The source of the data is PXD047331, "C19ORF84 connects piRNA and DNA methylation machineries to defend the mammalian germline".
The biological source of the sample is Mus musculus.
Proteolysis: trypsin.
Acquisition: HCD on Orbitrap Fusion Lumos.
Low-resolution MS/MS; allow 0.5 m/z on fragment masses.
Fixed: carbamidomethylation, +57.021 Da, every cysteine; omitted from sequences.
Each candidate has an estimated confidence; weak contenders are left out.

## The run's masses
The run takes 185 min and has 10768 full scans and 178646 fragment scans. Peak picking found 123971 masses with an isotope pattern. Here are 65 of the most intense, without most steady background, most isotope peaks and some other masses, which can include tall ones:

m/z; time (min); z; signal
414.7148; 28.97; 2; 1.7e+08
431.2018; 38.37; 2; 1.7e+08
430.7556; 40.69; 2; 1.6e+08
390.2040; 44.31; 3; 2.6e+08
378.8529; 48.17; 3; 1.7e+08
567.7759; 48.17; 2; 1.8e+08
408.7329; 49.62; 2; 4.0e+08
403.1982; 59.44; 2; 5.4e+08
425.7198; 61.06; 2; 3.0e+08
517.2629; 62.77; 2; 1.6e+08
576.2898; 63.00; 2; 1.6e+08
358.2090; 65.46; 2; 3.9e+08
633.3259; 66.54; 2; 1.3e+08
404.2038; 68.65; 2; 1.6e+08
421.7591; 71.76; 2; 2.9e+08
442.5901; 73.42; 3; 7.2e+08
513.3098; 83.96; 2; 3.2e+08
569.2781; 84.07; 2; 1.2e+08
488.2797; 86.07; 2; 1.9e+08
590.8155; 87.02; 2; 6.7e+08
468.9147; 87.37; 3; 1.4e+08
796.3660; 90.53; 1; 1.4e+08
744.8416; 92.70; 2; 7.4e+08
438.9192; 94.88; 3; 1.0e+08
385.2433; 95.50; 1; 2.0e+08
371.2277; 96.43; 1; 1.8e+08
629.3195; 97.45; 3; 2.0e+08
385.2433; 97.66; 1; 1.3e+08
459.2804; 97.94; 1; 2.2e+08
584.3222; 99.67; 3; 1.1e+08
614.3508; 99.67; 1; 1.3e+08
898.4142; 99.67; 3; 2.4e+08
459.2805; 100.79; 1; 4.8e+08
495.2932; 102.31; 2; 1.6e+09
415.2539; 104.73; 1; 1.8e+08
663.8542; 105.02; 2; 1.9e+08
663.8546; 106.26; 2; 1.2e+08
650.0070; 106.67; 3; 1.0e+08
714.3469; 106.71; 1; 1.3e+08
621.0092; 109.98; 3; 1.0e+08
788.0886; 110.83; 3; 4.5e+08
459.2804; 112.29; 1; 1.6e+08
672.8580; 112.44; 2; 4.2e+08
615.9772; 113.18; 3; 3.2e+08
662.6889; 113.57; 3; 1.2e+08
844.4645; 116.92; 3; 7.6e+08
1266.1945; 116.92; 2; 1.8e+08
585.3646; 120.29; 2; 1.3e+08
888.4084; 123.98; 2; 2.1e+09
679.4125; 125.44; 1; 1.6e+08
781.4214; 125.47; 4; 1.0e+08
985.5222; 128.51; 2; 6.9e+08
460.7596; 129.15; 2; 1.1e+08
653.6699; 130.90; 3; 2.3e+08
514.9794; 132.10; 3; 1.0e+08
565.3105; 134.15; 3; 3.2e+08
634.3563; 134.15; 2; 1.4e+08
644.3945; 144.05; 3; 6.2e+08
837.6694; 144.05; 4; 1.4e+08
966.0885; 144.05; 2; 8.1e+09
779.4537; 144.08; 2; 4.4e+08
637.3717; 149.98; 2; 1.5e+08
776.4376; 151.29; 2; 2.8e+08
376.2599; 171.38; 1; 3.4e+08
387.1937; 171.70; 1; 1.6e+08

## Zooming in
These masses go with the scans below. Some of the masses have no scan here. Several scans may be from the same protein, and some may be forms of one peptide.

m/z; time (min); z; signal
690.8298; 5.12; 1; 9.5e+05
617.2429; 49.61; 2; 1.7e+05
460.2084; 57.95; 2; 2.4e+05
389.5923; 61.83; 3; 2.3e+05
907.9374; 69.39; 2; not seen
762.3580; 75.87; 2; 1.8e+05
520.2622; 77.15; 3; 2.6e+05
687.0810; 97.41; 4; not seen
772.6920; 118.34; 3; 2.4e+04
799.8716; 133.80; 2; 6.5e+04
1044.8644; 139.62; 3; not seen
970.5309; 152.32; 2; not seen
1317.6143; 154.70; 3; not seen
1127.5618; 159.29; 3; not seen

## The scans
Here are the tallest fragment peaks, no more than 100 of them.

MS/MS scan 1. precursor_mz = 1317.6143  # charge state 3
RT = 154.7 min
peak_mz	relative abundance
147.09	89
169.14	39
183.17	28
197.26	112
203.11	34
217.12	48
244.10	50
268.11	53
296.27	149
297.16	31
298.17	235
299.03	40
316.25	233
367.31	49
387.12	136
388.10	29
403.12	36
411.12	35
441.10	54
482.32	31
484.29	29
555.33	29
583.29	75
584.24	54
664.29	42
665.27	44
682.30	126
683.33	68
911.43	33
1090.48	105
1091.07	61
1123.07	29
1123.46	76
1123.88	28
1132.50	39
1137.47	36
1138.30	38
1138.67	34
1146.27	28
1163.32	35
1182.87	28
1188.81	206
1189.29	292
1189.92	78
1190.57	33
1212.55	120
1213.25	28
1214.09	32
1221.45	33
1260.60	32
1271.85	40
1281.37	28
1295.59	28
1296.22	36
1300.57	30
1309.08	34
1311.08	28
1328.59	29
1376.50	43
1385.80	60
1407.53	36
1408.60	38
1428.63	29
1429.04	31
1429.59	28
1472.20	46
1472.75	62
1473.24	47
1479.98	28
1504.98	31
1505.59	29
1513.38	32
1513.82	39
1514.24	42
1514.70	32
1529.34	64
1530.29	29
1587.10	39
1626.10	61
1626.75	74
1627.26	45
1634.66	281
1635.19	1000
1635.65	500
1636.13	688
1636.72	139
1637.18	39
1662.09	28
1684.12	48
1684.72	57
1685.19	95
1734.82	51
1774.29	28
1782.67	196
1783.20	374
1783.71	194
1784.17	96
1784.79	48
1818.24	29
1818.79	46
Interpreted peaks: 147.09 [y1 +K], 244.10 [y2 +P], 1132.50 [y10], 1260.60 [y11 +K], 1214.09 [y21(2+)], 1385.80 [y24(2+) +DID], 1472.75 [y26(2+) +SS], 1529.34 [y27(2+) +L], 1635.19 [y29(2+) +PD], 1090.48 [y29(3+)], 1685.19 [y30(2+) +V], 1783.20 [y32(2+) +PV], 1189.29 [y32(3+)], 1818.24 [y33(2+) +A], 1212.55 [y33(3+)], 217.12 [b2 +DT], 316.25 [b3 +V], 387.12 [b4 +A], 484.29 [b5 +P], 682.30 [b7 +VV], 298.17 [b3-18], 555.33 [a6], 388.10 [b4 M+1], 683.33 [b7 M+1]
Ranked matches:
1. DTVAPVVPDLSSDIDTSN[+0.9840]FDDLEEDKGDEETFPIPK	35%
2. DTVAPVVPDLSSDIDTSNFDDLEEDKGDEETFPIPK via the M+1 peak	10%
3. none of these	55%
The extra dalton could be deamidation or an isotope peak.

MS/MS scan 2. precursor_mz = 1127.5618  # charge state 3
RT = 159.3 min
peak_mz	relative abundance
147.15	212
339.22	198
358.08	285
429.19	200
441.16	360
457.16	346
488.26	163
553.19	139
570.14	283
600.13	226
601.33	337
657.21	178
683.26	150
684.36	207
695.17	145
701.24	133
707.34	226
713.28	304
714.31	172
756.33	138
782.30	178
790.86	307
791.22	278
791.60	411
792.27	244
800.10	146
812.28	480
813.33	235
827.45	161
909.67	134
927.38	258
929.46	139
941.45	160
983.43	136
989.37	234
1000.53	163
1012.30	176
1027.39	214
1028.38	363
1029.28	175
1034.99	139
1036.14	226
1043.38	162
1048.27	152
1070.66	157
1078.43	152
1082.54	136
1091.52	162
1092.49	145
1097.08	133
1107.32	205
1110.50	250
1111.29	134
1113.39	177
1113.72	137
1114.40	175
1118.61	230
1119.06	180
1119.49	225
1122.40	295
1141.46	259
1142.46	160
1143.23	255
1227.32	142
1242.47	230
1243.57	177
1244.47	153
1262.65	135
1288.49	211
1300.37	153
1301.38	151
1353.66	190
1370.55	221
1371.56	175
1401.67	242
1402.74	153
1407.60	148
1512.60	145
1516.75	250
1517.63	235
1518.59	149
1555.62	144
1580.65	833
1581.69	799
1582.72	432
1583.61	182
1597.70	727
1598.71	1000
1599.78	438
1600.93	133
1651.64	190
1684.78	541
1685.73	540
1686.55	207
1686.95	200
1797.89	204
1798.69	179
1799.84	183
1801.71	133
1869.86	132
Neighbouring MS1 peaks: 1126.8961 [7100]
Interpreted peaks: 441.16 [y3 +M[+15.9949]M[+15.9949]K], 683.26 [y5 +EI], 812.28 [y6 +E], 927.38 [y7 +D], 1028.38 [y8 +T], 1141.46 [y9 +L], 1242.47 [y10 +T], 1370.55 [y11 +Q], 1580.65 [y13 +PL], 790.86 [y13(2+)], 1651.64 [y14 +A], 1869.86 [y16 +AF], 600.13 [b6], 713.28 [b7 +L], 1113.39 [b11], 756.33 [b15(2+)], 791.60 [b16(2+) +A], 147.15 [y1 or a2], 714.31 [b7 M+1], 813.33 [y6 M+1], 1029.28 [y8 M+1], 1142.46 [y9 M+1], 1243.57 [y10 M+1], 1371.56 [y11 M+1], 1581.69 [y13 M+1]
Ranked matches:
1. SSQPEALVSLTNNAVAFAPLQTLTDEEIM[+15.9949]M[+15.9949]K	99%

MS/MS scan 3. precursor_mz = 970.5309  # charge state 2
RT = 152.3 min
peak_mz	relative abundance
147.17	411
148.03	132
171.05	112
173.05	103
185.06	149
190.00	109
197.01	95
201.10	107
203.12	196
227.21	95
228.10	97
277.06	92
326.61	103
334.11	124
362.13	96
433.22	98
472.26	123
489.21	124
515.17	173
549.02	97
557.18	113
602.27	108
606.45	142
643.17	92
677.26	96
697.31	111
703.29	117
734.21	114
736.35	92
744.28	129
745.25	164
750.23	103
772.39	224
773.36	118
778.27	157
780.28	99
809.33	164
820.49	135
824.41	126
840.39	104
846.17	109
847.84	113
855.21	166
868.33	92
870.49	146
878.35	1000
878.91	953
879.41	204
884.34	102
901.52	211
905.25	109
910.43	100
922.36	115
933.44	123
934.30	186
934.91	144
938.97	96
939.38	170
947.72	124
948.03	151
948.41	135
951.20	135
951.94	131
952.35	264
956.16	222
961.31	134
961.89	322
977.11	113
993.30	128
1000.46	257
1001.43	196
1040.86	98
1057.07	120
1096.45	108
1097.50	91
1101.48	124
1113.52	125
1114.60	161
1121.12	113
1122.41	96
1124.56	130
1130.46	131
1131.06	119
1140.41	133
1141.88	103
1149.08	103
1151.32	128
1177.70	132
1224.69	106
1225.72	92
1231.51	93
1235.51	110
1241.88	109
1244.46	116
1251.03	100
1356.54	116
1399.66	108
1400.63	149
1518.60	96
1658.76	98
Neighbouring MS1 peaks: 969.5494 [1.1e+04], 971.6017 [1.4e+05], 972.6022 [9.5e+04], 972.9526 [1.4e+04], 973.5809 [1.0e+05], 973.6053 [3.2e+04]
Interpreted peaks: 489.21 [y5], 602.27 [y6 +L], 772.39 [y8 +GL], 901.52 [y9 +E], 1000.46 [y10 +V], 1113.52 [y11 +L], 1356.54 [y13 +DQ], 1658.76 [y17], 878.35 [y18(2+) +P], 185.06 [b2 +LA], 472.26 [y5-17], 1224.69 [y12-17], 809.33 [b9-18], 922.36 [b10-18], 961.89 [precursor-18(2+)], 773.36 [y8 M+1], 1001.43 [y10 M+1], 1225.72 [y12-17 M+1]
Ranked matches:
1. LAPSGSADQLVEGLLGGLSR	99%

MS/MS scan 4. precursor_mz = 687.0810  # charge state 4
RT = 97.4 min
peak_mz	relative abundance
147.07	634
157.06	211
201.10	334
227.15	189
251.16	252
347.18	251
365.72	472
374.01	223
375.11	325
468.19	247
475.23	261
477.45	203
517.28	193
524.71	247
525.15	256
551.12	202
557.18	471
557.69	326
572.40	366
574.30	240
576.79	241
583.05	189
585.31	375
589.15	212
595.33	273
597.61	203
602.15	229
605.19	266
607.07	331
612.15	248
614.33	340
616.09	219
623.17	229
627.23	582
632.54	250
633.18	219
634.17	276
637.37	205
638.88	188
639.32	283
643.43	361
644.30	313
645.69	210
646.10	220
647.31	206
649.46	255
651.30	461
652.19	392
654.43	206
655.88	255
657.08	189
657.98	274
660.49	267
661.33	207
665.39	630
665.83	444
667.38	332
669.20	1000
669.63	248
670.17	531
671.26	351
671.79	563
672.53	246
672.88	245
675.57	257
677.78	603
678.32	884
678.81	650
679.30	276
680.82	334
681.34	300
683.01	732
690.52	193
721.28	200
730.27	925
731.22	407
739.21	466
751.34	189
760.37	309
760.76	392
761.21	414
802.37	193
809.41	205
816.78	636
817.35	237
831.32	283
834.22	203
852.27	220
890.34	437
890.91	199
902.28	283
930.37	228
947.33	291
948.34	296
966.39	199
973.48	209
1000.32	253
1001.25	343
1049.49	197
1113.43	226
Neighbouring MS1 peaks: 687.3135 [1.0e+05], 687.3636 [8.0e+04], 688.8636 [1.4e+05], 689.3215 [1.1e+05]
Interpreted peaks: 375.11 [y3 +AER], 633.18 [y5 +EE], 730.27 [y6 +P], 831.32 [y7 +T], 667.38 [y11(2+)], 760.76 [y13(2+) +AD], 816.78 [y14(2+) +L], 890.34 [y15(2+) +M[+15.9949]], 947.33 [y16(2+) +N], 251.16 [b2 +IH], 739.21 [b6], 852.27 [b7 +I], 966.39 [b8 +N], 1113.43 [b9 +M[+15.9949]], 557.18 [b9(2+)], 649.46 [b11(2+) +LA], 634.17 [b5-18], 721.28 [b6-18], 948.34 [b8-18], 731.22 [y6 M+1]
Ranked matches:
1. IHQCISINM[+15.9949]LADKLNM[+15.9949]TPEEAER	99%

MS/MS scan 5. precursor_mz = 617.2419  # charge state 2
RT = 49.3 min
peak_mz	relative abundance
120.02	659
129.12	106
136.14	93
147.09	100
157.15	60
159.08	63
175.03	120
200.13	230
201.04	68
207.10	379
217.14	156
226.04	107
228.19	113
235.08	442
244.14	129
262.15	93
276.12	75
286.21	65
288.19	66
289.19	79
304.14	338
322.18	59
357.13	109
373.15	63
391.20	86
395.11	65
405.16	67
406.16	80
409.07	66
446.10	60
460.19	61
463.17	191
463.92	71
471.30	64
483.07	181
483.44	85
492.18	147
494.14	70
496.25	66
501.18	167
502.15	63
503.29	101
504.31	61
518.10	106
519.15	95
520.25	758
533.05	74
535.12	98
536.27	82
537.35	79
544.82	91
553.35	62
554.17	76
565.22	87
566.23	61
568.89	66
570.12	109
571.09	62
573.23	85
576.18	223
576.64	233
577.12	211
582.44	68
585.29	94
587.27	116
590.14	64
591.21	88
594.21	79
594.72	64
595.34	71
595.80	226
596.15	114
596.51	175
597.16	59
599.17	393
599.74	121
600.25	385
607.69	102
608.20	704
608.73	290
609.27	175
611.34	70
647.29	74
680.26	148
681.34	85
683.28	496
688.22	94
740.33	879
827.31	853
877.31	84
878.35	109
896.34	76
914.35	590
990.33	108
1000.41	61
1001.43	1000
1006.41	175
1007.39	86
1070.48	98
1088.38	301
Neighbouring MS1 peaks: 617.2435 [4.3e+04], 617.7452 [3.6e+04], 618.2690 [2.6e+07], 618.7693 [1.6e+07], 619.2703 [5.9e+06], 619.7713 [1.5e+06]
Interpreted peaks: 147.09 [y1 +K], 276.12 [y2 +E], 494.14 [y4 +M[+15.9949]A], 565.22 [y5 +A], 680.26 [y6 +D], 827.31 [y7 +M[+15.9949]], 990.33 [y8 +Y], 553.35 [y9(2+) +D], 244.14 [b2 +QD], 554.17 [b4 +YM[+15.9949]], 740.33 [b6 +DA], 129.12 [y1-18], 226.04 [b2-18], 608.20 [precursor-18(2+)], 136.14 [Imm-Y], 681.34 [y6 M+1]
Ranked matches:
1. QDYM[+15.9949]DAM[+15.9949]AEK	98%

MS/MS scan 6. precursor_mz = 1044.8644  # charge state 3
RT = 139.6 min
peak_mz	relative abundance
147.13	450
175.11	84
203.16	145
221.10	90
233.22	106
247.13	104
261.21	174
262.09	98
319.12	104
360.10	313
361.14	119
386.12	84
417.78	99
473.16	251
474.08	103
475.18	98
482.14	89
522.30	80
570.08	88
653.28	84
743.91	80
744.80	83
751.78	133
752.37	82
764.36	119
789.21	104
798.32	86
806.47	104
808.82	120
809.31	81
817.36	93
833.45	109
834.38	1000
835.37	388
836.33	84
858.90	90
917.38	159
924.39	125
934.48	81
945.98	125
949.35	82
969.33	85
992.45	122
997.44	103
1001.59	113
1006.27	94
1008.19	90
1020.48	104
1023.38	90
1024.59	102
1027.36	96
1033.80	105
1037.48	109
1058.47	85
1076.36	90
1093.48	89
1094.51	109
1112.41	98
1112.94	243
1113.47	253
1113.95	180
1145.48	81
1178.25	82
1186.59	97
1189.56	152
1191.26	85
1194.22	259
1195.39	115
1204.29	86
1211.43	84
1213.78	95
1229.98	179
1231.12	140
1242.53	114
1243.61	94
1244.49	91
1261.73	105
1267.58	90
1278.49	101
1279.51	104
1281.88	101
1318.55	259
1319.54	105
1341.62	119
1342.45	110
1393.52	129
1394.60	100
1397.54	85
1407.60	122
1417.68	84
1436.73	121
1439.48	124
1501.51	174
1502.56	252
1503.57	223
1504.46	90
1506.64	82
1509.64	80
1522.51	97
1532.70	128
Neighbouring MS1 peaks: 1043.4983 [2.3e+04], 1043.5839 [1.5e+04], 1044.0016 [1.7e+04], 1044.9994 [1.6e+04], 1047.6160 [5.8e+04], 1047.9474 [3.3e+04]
Interpreted peaks: 175.11 [y1 +R], 522.30 [y4 +FIS], 834.38 [y7 +PSQ], 1076.36 [y9 +EI], 1278.49 [y11 +SD], 1393.52 [y12 +D], 1522.51 [y13 +E], 261.21 [b2 +IF], 924.39 [b8], 1037.48 [b9 +I], 1267.58 [b11 +TE], 1509.64 [b13 +EI], 1093.48 [b19(2+)], 817.36 [y7-17], 1058.47 [y9-18], 835.37 [y7 M+1], 1394.60 [y12 M+1]
Ranked matches:
1. IFPKPNLNITEEITEDSDEIPSQFISR	99%

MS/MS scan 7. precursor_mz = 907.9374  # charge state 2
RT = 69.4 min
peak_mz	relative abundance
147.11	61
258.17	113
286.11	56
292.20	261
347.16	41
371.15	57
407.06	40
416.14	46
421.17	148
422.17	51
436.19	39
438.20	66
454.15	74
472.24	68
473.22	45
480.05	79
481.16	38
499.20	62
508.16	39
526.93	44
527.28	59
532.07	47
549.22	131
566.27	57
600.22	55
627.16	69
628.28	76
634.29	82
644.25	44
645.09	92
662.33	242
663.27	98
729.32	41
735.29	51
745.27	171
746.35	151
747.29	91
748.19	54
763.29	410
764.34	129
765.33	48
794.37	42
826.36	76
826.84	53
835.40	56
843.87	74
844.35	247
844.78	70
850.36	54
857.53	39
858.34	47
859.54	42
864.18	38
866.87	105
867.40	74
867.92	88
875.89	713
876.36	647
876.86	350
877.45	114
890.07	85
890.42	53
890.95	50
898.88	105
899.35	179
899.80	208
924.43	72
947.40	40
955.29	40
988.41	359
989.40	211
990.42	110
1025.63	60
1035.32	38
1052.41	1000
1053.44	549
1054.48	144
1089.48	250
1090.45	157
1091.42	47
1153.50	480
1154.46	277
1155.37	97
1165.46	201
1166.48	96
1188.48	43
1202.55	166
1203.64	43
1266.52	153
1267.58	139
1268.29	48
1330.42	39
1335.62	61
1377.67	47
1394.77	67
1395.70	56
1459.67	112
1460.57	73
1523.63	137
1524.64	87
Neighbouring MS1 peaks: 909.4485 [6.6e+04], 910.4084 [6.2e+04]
Interpreted peaks: 147.11 [y1 +K], 480.05 [y4 +GM[+15.9949]E], 627.16 [y5 +M[+15.9949]], 955.29 [y8 +SQL], 1052.41 [y9 +P], 1153.50 [y10 +T], 1266.52 [y11 +L], 1394.77 [y12 +Q], 1523.63 [y13 +E], 292.20 [b2 +YK], 421.17 [b3 +E], 549.22 [b4 +Q], 662.33 [b5 +L], 763.29 [b6 +T], 947.40 [b8 +PS], 1188.48 [b10 +QL], 1335.62 [b11 +M[+15.9949]], 258.17 [y2-18], 850.36 [y7-18], 1035.32 [y9-17], 1377.67 [y12-17], 644.25 [b5-18], 745.27 [b6-18], 634.29 [a5], 735.29 [a6], 898.88 [precursor-18(2+)], 422.17 [b3 M+1], 663.27 [b5 M+1], 764.34 [b6 M+1], 1053.44 [y9 M+1], 1154.46 [y10 M+1], 1267.58 [y11 M+1], 1395.70 [y12 M+1], 1524.64 [y13 M+1]
Ranked matches:
1. YKEQLTPSQLM[+15.9949]GM[+15.9949]EK	99%

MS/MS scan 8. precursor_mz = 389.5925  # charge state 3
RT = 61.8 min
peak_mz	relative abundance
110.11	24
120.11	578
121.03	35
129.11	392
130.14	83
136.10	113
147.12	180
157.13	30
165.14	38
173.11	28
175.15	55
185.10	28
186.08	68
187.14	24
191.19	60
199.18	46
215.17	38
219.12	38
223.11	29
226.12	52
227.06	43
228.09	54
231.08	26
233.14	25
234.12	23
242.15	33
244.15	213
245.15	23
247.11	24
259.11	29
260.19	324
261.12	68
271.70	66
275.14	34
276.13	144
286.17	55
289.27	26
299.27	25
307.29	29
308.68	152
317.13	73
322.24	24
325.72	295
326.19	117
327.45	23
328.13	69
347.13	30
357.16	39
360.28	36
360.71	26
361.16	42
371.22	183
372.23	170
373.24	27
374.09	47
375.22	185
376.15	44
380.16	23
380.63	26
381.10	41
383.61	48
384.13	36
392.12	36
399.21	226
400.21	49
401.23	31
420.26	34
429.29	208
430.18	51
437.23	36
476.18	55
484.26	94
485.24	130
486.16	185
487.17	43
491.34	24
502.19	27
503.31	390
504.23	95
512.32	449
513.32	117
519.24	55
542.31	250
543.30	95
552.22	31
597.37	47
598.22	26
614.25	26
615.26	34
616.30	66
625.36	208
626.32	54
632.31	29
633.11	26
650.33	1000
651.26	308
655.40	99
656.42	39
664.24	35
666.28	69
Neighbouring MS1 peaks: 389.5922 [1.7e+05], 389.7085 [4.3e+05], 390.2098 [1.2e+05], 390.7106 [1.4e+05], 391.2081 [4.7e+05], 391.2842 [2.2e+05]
Interpreted peaks: 147.12 [y1 +K], 244.15 [y2 +P], 372.23 [y3 +K], 429.29 [y4 +G], 542.31 [y5 +L], 655.40 [y6 +L], 286.17 [b2 +RE], 399.21 [b3 +L], 512.32 [b4 +I], 625.36 [b5 +L], 308.68 [b8(3+) +LGK], 371.22 [a3], 484.26 [a4], 129.11 [a1 or y1-18], 373.24 [y3 M+1], 400.21 [b3 M+1], 430.18 [y4 M+1], 513.32 [b4 M+1], 543.30 [y5 M+1], 626.32 [b5 M+1], 656.42 [y6 M+1]
Ranked matches:
1. RELILLGKPK	99%

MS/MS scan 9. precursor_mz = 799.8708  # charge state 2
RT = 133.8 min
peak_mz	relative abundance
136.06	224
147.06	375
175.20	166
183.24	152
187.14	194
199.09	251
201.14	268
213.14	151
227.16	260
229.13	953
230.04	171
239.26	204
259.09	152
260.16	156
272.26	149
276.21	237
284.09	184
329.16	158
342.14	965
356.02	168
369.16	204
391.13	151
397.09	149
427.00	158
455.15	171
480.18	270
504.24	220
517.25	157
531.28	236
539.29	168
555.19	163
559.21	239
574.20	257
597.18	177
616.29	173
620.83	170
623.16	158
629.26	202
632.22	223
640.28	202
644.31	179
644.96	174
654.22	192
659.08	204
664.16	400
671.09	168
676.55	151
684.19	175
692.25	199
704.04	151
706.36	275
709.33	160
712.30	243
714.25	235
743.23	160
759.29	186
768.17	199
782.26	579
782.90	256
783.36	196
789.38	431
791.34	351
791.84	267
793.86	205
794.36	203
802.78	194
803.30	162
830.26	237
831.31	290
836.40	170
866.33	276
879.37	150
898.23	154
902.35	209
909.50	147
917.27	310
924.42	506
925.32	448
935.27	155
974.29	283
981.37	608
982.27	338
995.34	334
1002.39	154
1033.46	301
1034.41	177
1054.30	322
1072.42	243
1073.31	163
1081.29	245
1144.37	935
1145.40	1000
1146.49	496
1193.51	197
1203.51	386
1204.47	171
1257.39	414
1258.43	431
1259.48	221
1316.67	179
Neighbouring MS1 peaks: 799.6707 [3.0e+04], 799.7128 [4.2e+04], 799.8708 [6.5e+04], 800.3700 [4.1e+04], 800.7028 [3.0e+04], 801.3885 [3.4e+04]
Interpreted peaks: 175.20 [y1 +R], 276.21 [y2 +T], 559.21 [y4 +PW], 706.36 [y5 +M[+15.9949]], 866.33 [y6 +C], 981.37 [y7 +D], 1144.37 [y8 +Y], 1257.39 [y9 +L], 629.26 [y9(2+)], 229.13 [b2 +DL], 342.14 [b3 +L], 455.15 [b4 +L], 259.09 [y2-17], 201.14 [a2], 136.06 [Imm-Y], 982.27 [y7 M+1]
Ranked matches:
1. DLLLYDCM[+15.9949]PWTR	99%

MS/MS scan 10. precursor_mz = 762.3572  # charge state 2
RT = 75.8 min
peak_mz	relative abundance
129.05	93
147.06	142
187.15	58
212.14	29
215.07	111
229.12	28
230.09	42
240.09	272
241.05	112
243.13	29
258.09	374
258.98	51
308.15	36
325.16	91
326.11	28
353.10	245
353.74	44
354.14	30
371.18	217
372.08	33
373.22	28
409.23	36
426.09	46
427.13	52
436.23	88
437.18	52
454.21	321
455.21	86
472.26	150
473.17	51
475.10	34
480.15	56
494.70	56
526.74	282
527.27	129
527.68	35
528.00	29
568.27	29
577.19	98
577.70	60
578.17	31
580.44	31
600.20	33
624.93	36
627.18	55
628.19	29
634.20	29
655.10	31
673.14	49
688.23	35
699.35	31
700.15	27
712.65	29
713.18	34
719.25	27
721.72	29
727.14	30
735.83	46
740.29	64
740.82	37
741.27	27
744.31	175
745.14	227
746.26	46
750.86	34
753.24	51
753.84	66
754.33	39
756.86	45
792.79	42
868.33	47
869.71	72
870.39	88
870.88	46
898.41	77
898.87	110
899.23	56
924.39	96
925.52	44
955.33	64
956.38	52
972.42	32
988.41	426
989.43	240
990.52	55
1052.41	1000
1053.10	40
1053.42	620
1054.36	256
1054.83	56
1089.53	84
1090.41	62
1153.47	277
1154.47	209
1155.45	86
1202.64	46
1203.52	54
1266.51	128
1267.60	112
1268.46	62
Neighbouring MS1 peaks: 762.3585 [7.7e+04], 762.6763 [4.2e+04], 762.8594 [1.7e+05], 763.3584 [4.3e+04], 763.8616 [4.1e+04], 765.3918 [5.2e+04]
Relative to scan 7, the neutral mass is about 291.16 Da lighter. Shared peaks include scan 7's y1, y4, y5, y8, y9, y10 and y11. Shifted by that mass: that scan's b4 to 258.09 (b2 here), b5 to 371.18 (b3 here), b6 to 472.26 (b4 here).
Interpreted peaks: 147.06 [y1 +K], 480.15 [y4 +GM[+15.9949]E], 627.18 [y5 +M[+15.9949]], 740.29 [y6 +L], 868.33 [y7 +Q], 955.33 [y8 +S], 1052.41 [y9 +P], 526.74 [y9(2+)], 1153.47 [y10 +T], 577.19 [y10(2+)], 1266.51 [y11 +L], 258.09 [b2 +EQ], 371.18 [b3 +L], 472.26 [b4 +T], 129.05 [y1-18], 240.09 [b2-18], 353.10 [b3-18], 454.21 [b4-18], 230.09 [a2], 372.08 [b3 M+1], 473.17 [b4 M+1], 628.19 [y5 M+1], 1154.47 [y10 M+1], 1267.60 [y11 M+1]
Ranked matches:
1. EQLTPSQLM[+15.9949]GM[+15.9949]EK	99%

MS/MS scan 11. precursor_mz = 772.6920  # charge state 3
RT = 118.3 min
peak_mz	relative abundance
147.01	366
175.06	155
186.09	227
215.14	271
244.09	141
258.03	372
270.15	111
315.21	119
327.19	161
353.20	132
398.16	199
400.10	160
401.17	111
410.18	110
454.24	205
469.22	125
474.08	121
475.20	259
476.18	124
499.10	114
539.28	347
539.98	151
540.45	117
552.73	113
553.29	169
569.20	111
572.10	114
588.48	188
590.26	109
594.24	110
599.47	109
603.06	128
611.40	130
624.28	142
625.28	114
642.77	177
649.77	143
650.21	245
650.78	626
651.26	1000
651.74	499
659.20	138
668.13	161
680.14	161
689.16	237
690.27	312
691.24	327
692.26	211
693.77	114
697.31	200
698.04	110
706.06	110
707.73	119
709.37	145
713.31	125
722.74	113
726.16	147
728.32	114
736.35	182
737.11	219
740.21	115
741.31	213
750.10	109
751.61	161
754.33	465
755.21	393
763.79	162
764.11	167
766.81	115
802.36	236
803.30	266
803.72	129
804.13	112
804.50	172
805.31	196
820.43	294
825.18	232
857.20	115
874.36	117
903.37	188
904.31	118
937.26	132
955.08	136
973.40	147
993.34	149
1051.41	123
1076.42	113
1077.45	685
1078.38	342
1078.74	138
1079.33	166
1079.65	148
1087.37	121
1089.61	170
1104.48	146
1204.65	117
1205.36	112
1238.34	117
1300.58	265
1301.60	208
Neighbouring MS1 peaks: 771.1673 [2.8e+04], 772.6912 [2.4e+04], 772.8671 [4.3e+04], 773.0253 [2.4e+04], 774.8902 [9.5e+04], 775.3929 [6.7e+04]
Interpreted peaks: 147.01 [y1 +K], 244.09 [y2 +P], 454.24 [y4 +PL], 553.29 [y5 +V], 820.43 [y8 +PGL], 1077.45 [y10 +PC], 539.28 [y10(2+)], 726.16 [b5], 1238.34 [b10], 668.13 [b11(2+) +P], 825.18 [b6 or b14(2+)], 1078.38 [y10 M+1]
Ranked matches:
1. ECM[+15.9949]CEVEGQVPCPGLVPLPK via the M+1 peak	60%
2. none of these	40%

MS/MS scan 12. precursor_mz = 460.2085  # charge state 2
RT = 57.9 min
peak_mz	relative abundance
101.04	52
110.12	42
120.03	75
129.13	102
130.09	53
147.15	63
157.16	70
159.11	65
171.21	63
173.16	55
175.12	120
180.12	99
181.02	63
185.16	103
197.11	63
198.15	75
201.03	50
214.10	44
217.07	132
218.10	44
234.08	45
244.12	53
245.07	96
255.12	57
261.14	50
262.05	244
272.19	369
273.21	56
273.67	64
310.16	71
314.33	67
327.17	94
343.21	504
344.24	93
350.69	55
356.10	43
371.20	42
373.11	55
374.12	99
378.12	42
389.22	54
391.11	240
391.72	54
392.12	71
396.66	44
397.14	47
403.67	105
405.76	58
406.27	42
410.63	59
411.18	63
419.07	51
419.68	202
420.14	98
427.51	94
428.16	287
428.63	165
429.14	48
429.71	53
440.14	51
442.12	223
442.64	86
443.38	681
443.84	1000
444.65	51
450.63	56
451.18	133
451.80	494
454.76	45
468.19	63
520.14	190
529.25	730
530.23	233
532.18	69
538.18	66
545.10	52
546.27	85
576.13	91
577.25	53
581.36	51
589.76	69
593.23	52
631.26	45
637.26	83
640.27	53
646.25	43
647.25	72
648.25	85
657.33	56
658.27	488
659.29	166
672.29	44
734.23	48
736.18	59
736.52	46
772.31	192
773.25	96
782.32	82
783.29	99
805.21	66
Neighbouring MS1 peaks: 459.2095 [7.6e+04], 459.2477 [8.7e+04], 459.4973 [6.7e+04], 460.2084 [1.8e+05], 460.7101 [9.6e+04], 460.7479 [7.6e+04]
Interpreted peaks: 175.12 [y1 +R], 272.19 [y2 +P], 343.21 [y3 +A], 529.25 [y4 +W], 658.27 [y5 +E], 772.31 [y6 +N], 262.05 [b2 +M[+15.9949]N], 391.11 [b3 +E], 648.25 [b5 +WA], 255.12 [y2-17], 640.27 [y5-18], 244.12 [b2-18], 245.07 [b2-17], 373.11 [b3-18], 374.12 [b3-17], 631.26 [b5-17], 120.03 [a1], 234.08 [a2], 451.18 [precursor-18(2+)], 159.11 [Imm-W], 530.23 [y4 M+1], 659.29 [y5 M+1], 773.25 [y6 M+1]
Ranked matches:
1. M[+15.9949]NEWAPR	99%

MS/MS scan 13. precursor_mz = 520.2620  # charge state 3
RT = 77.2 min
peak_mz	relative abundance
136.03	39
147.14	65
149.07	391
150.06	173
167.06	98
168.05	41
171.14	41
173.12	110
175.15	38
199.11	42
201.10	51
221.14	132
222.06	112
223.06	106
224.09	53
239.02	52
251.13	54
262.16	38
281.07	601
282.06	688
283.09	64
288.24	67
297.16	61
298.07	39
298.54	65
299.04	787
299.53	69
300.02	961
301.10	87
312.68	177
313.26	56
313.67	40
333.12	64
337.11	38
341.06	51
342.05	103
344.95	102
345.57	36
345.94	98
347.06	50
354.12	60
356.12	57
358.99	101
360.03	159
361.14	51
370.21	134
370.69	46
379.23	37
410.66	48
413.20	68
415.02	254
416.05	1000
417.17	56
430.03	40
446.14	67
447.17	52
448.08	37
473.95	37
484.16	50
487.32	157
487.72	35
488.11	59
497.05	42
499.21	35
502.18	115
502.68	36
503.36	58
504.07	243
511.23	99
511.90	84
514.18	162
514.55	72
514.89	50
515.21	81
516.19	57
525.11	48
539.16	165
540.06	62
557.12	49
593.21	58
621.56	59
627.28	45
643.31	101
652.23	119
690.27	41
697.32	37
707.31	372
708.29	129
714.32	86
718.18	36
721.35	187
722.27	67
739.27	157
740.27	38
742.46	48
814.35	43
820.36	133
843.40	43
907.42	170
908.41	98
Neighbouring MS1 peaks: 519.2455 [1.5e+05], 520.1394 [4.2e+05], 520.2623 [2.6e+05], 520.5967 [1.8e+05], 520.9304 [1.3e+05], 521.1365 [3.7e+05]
Relative to scan 4, the neutral mass is about 1186.53 Da lighter. The peaks in common include scan 4's b2 and b6. Shifted by that mass, divided by the ion's charge: scan 4's y13(2+) to 167.06 (y3(2+) here), y16(2+) to 354.12 (y6(2+) here).
Interpreted peaks: 147.14 [y1 +K], 262.16 [y2 +D], 333.12 [y3 +A], 167.06 [y3(2+)], 446.14 [y4 +L], 593.21 [y5 +M[+15.9949]], 707.31 [y6 +N], 354.12 [y6(2+)], 820.36 [y7 +I], 410.66 [y7(2+)], 907.42 [y8 +S], 251.13 [b2 +IH], 379.23 [b3 +Q], 539.16 [b4 +C], 652.23 [b5 +I], 739.27 [b6 +S], 370.21 [b6(2+)], 714.32 [y12-18(2+)], 511.23 [a4 or y9(2+)], 514.18 [precursor-18(3+)], 540.06 [b4 M+1], 708.29 [y6 M+1], 740.27 [b6 M+1], 908.41 [y8 M+1]
Ranked matches:
1. IHQCISINM[+15.9949]LADK	99%

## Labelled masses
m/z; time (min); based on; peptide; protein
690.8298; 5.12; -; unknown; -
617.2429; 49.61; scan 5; QDYM[+15.9949]DAM[+15.9949]AEK; Prkrip1
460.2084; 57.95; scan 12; M[+15.9949]NEWAPR; Prkrip1
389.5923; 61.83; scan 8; RELILLGKPK; Tfam
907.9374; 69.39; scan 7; YKEQLTPSQLM[+15.9949]GM[+15.9949]EK; Tfam
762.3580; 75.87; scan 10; EQLTPSQLM[+15.9949]GM[+15.9949]EK; Tfam
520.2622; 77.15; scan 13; IHQCISINM[+15.9949]LADK; Eif3e
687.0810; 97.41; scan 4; IHQCISINM[+15.9949]LADKLNM[+15.9949]TPEEAER; Eif3e
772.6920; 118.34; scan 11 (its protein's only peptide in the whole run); ECM[+15.9949]CEVEGQVPCPGLVPLPK via the M+1 peak (uncertain); Mrps25, if the peptide is right (rests on one peptide)
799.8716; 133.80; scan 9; DLLLYDCM[+15.9949]PWTR; Sntb2
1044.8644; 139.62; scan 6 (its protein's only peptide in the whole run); IFPKPNLNITEEITEDSDEIPSQFISR; Rnpc3 (rests on one peptide)
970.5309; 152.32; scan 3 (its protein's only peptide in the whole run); LAPSGSADQLVEGLLGGLSR; Pigv (rests on one peptide)
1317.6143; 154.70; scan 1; DTVAPVVPDLSSDIDTSN[+0.9840]FDDLEEDKGDEETFPIPK (only a guess); Rock1, if the peptide is right
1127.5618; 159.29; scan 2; SSQPEALVSLTNNAVAFAPLQTLTDEEIM[+15.9949]M[+15.9949]K; Acadsb

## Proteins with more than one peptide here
- Scans 4 and 13: 2 peptides of Eukaryotic translation initiation factor 3 subunit E (Eif3e, P60229). These scans cover residues 347-369 of its 445 residues.
- Scans 5 and 12: 2 peptides of PRKR-interacting protein 1 (Prkrip1, Q9CWV6). These scans cover residues 52-58 and 93-102 of its 186 residues.
- Scans 7, 8 and 10: 3 peptides of Transcription factor A, mitochondrial (Tfam, P40630). These scans cover residues 116-130 and 146-155 of its 243 residues.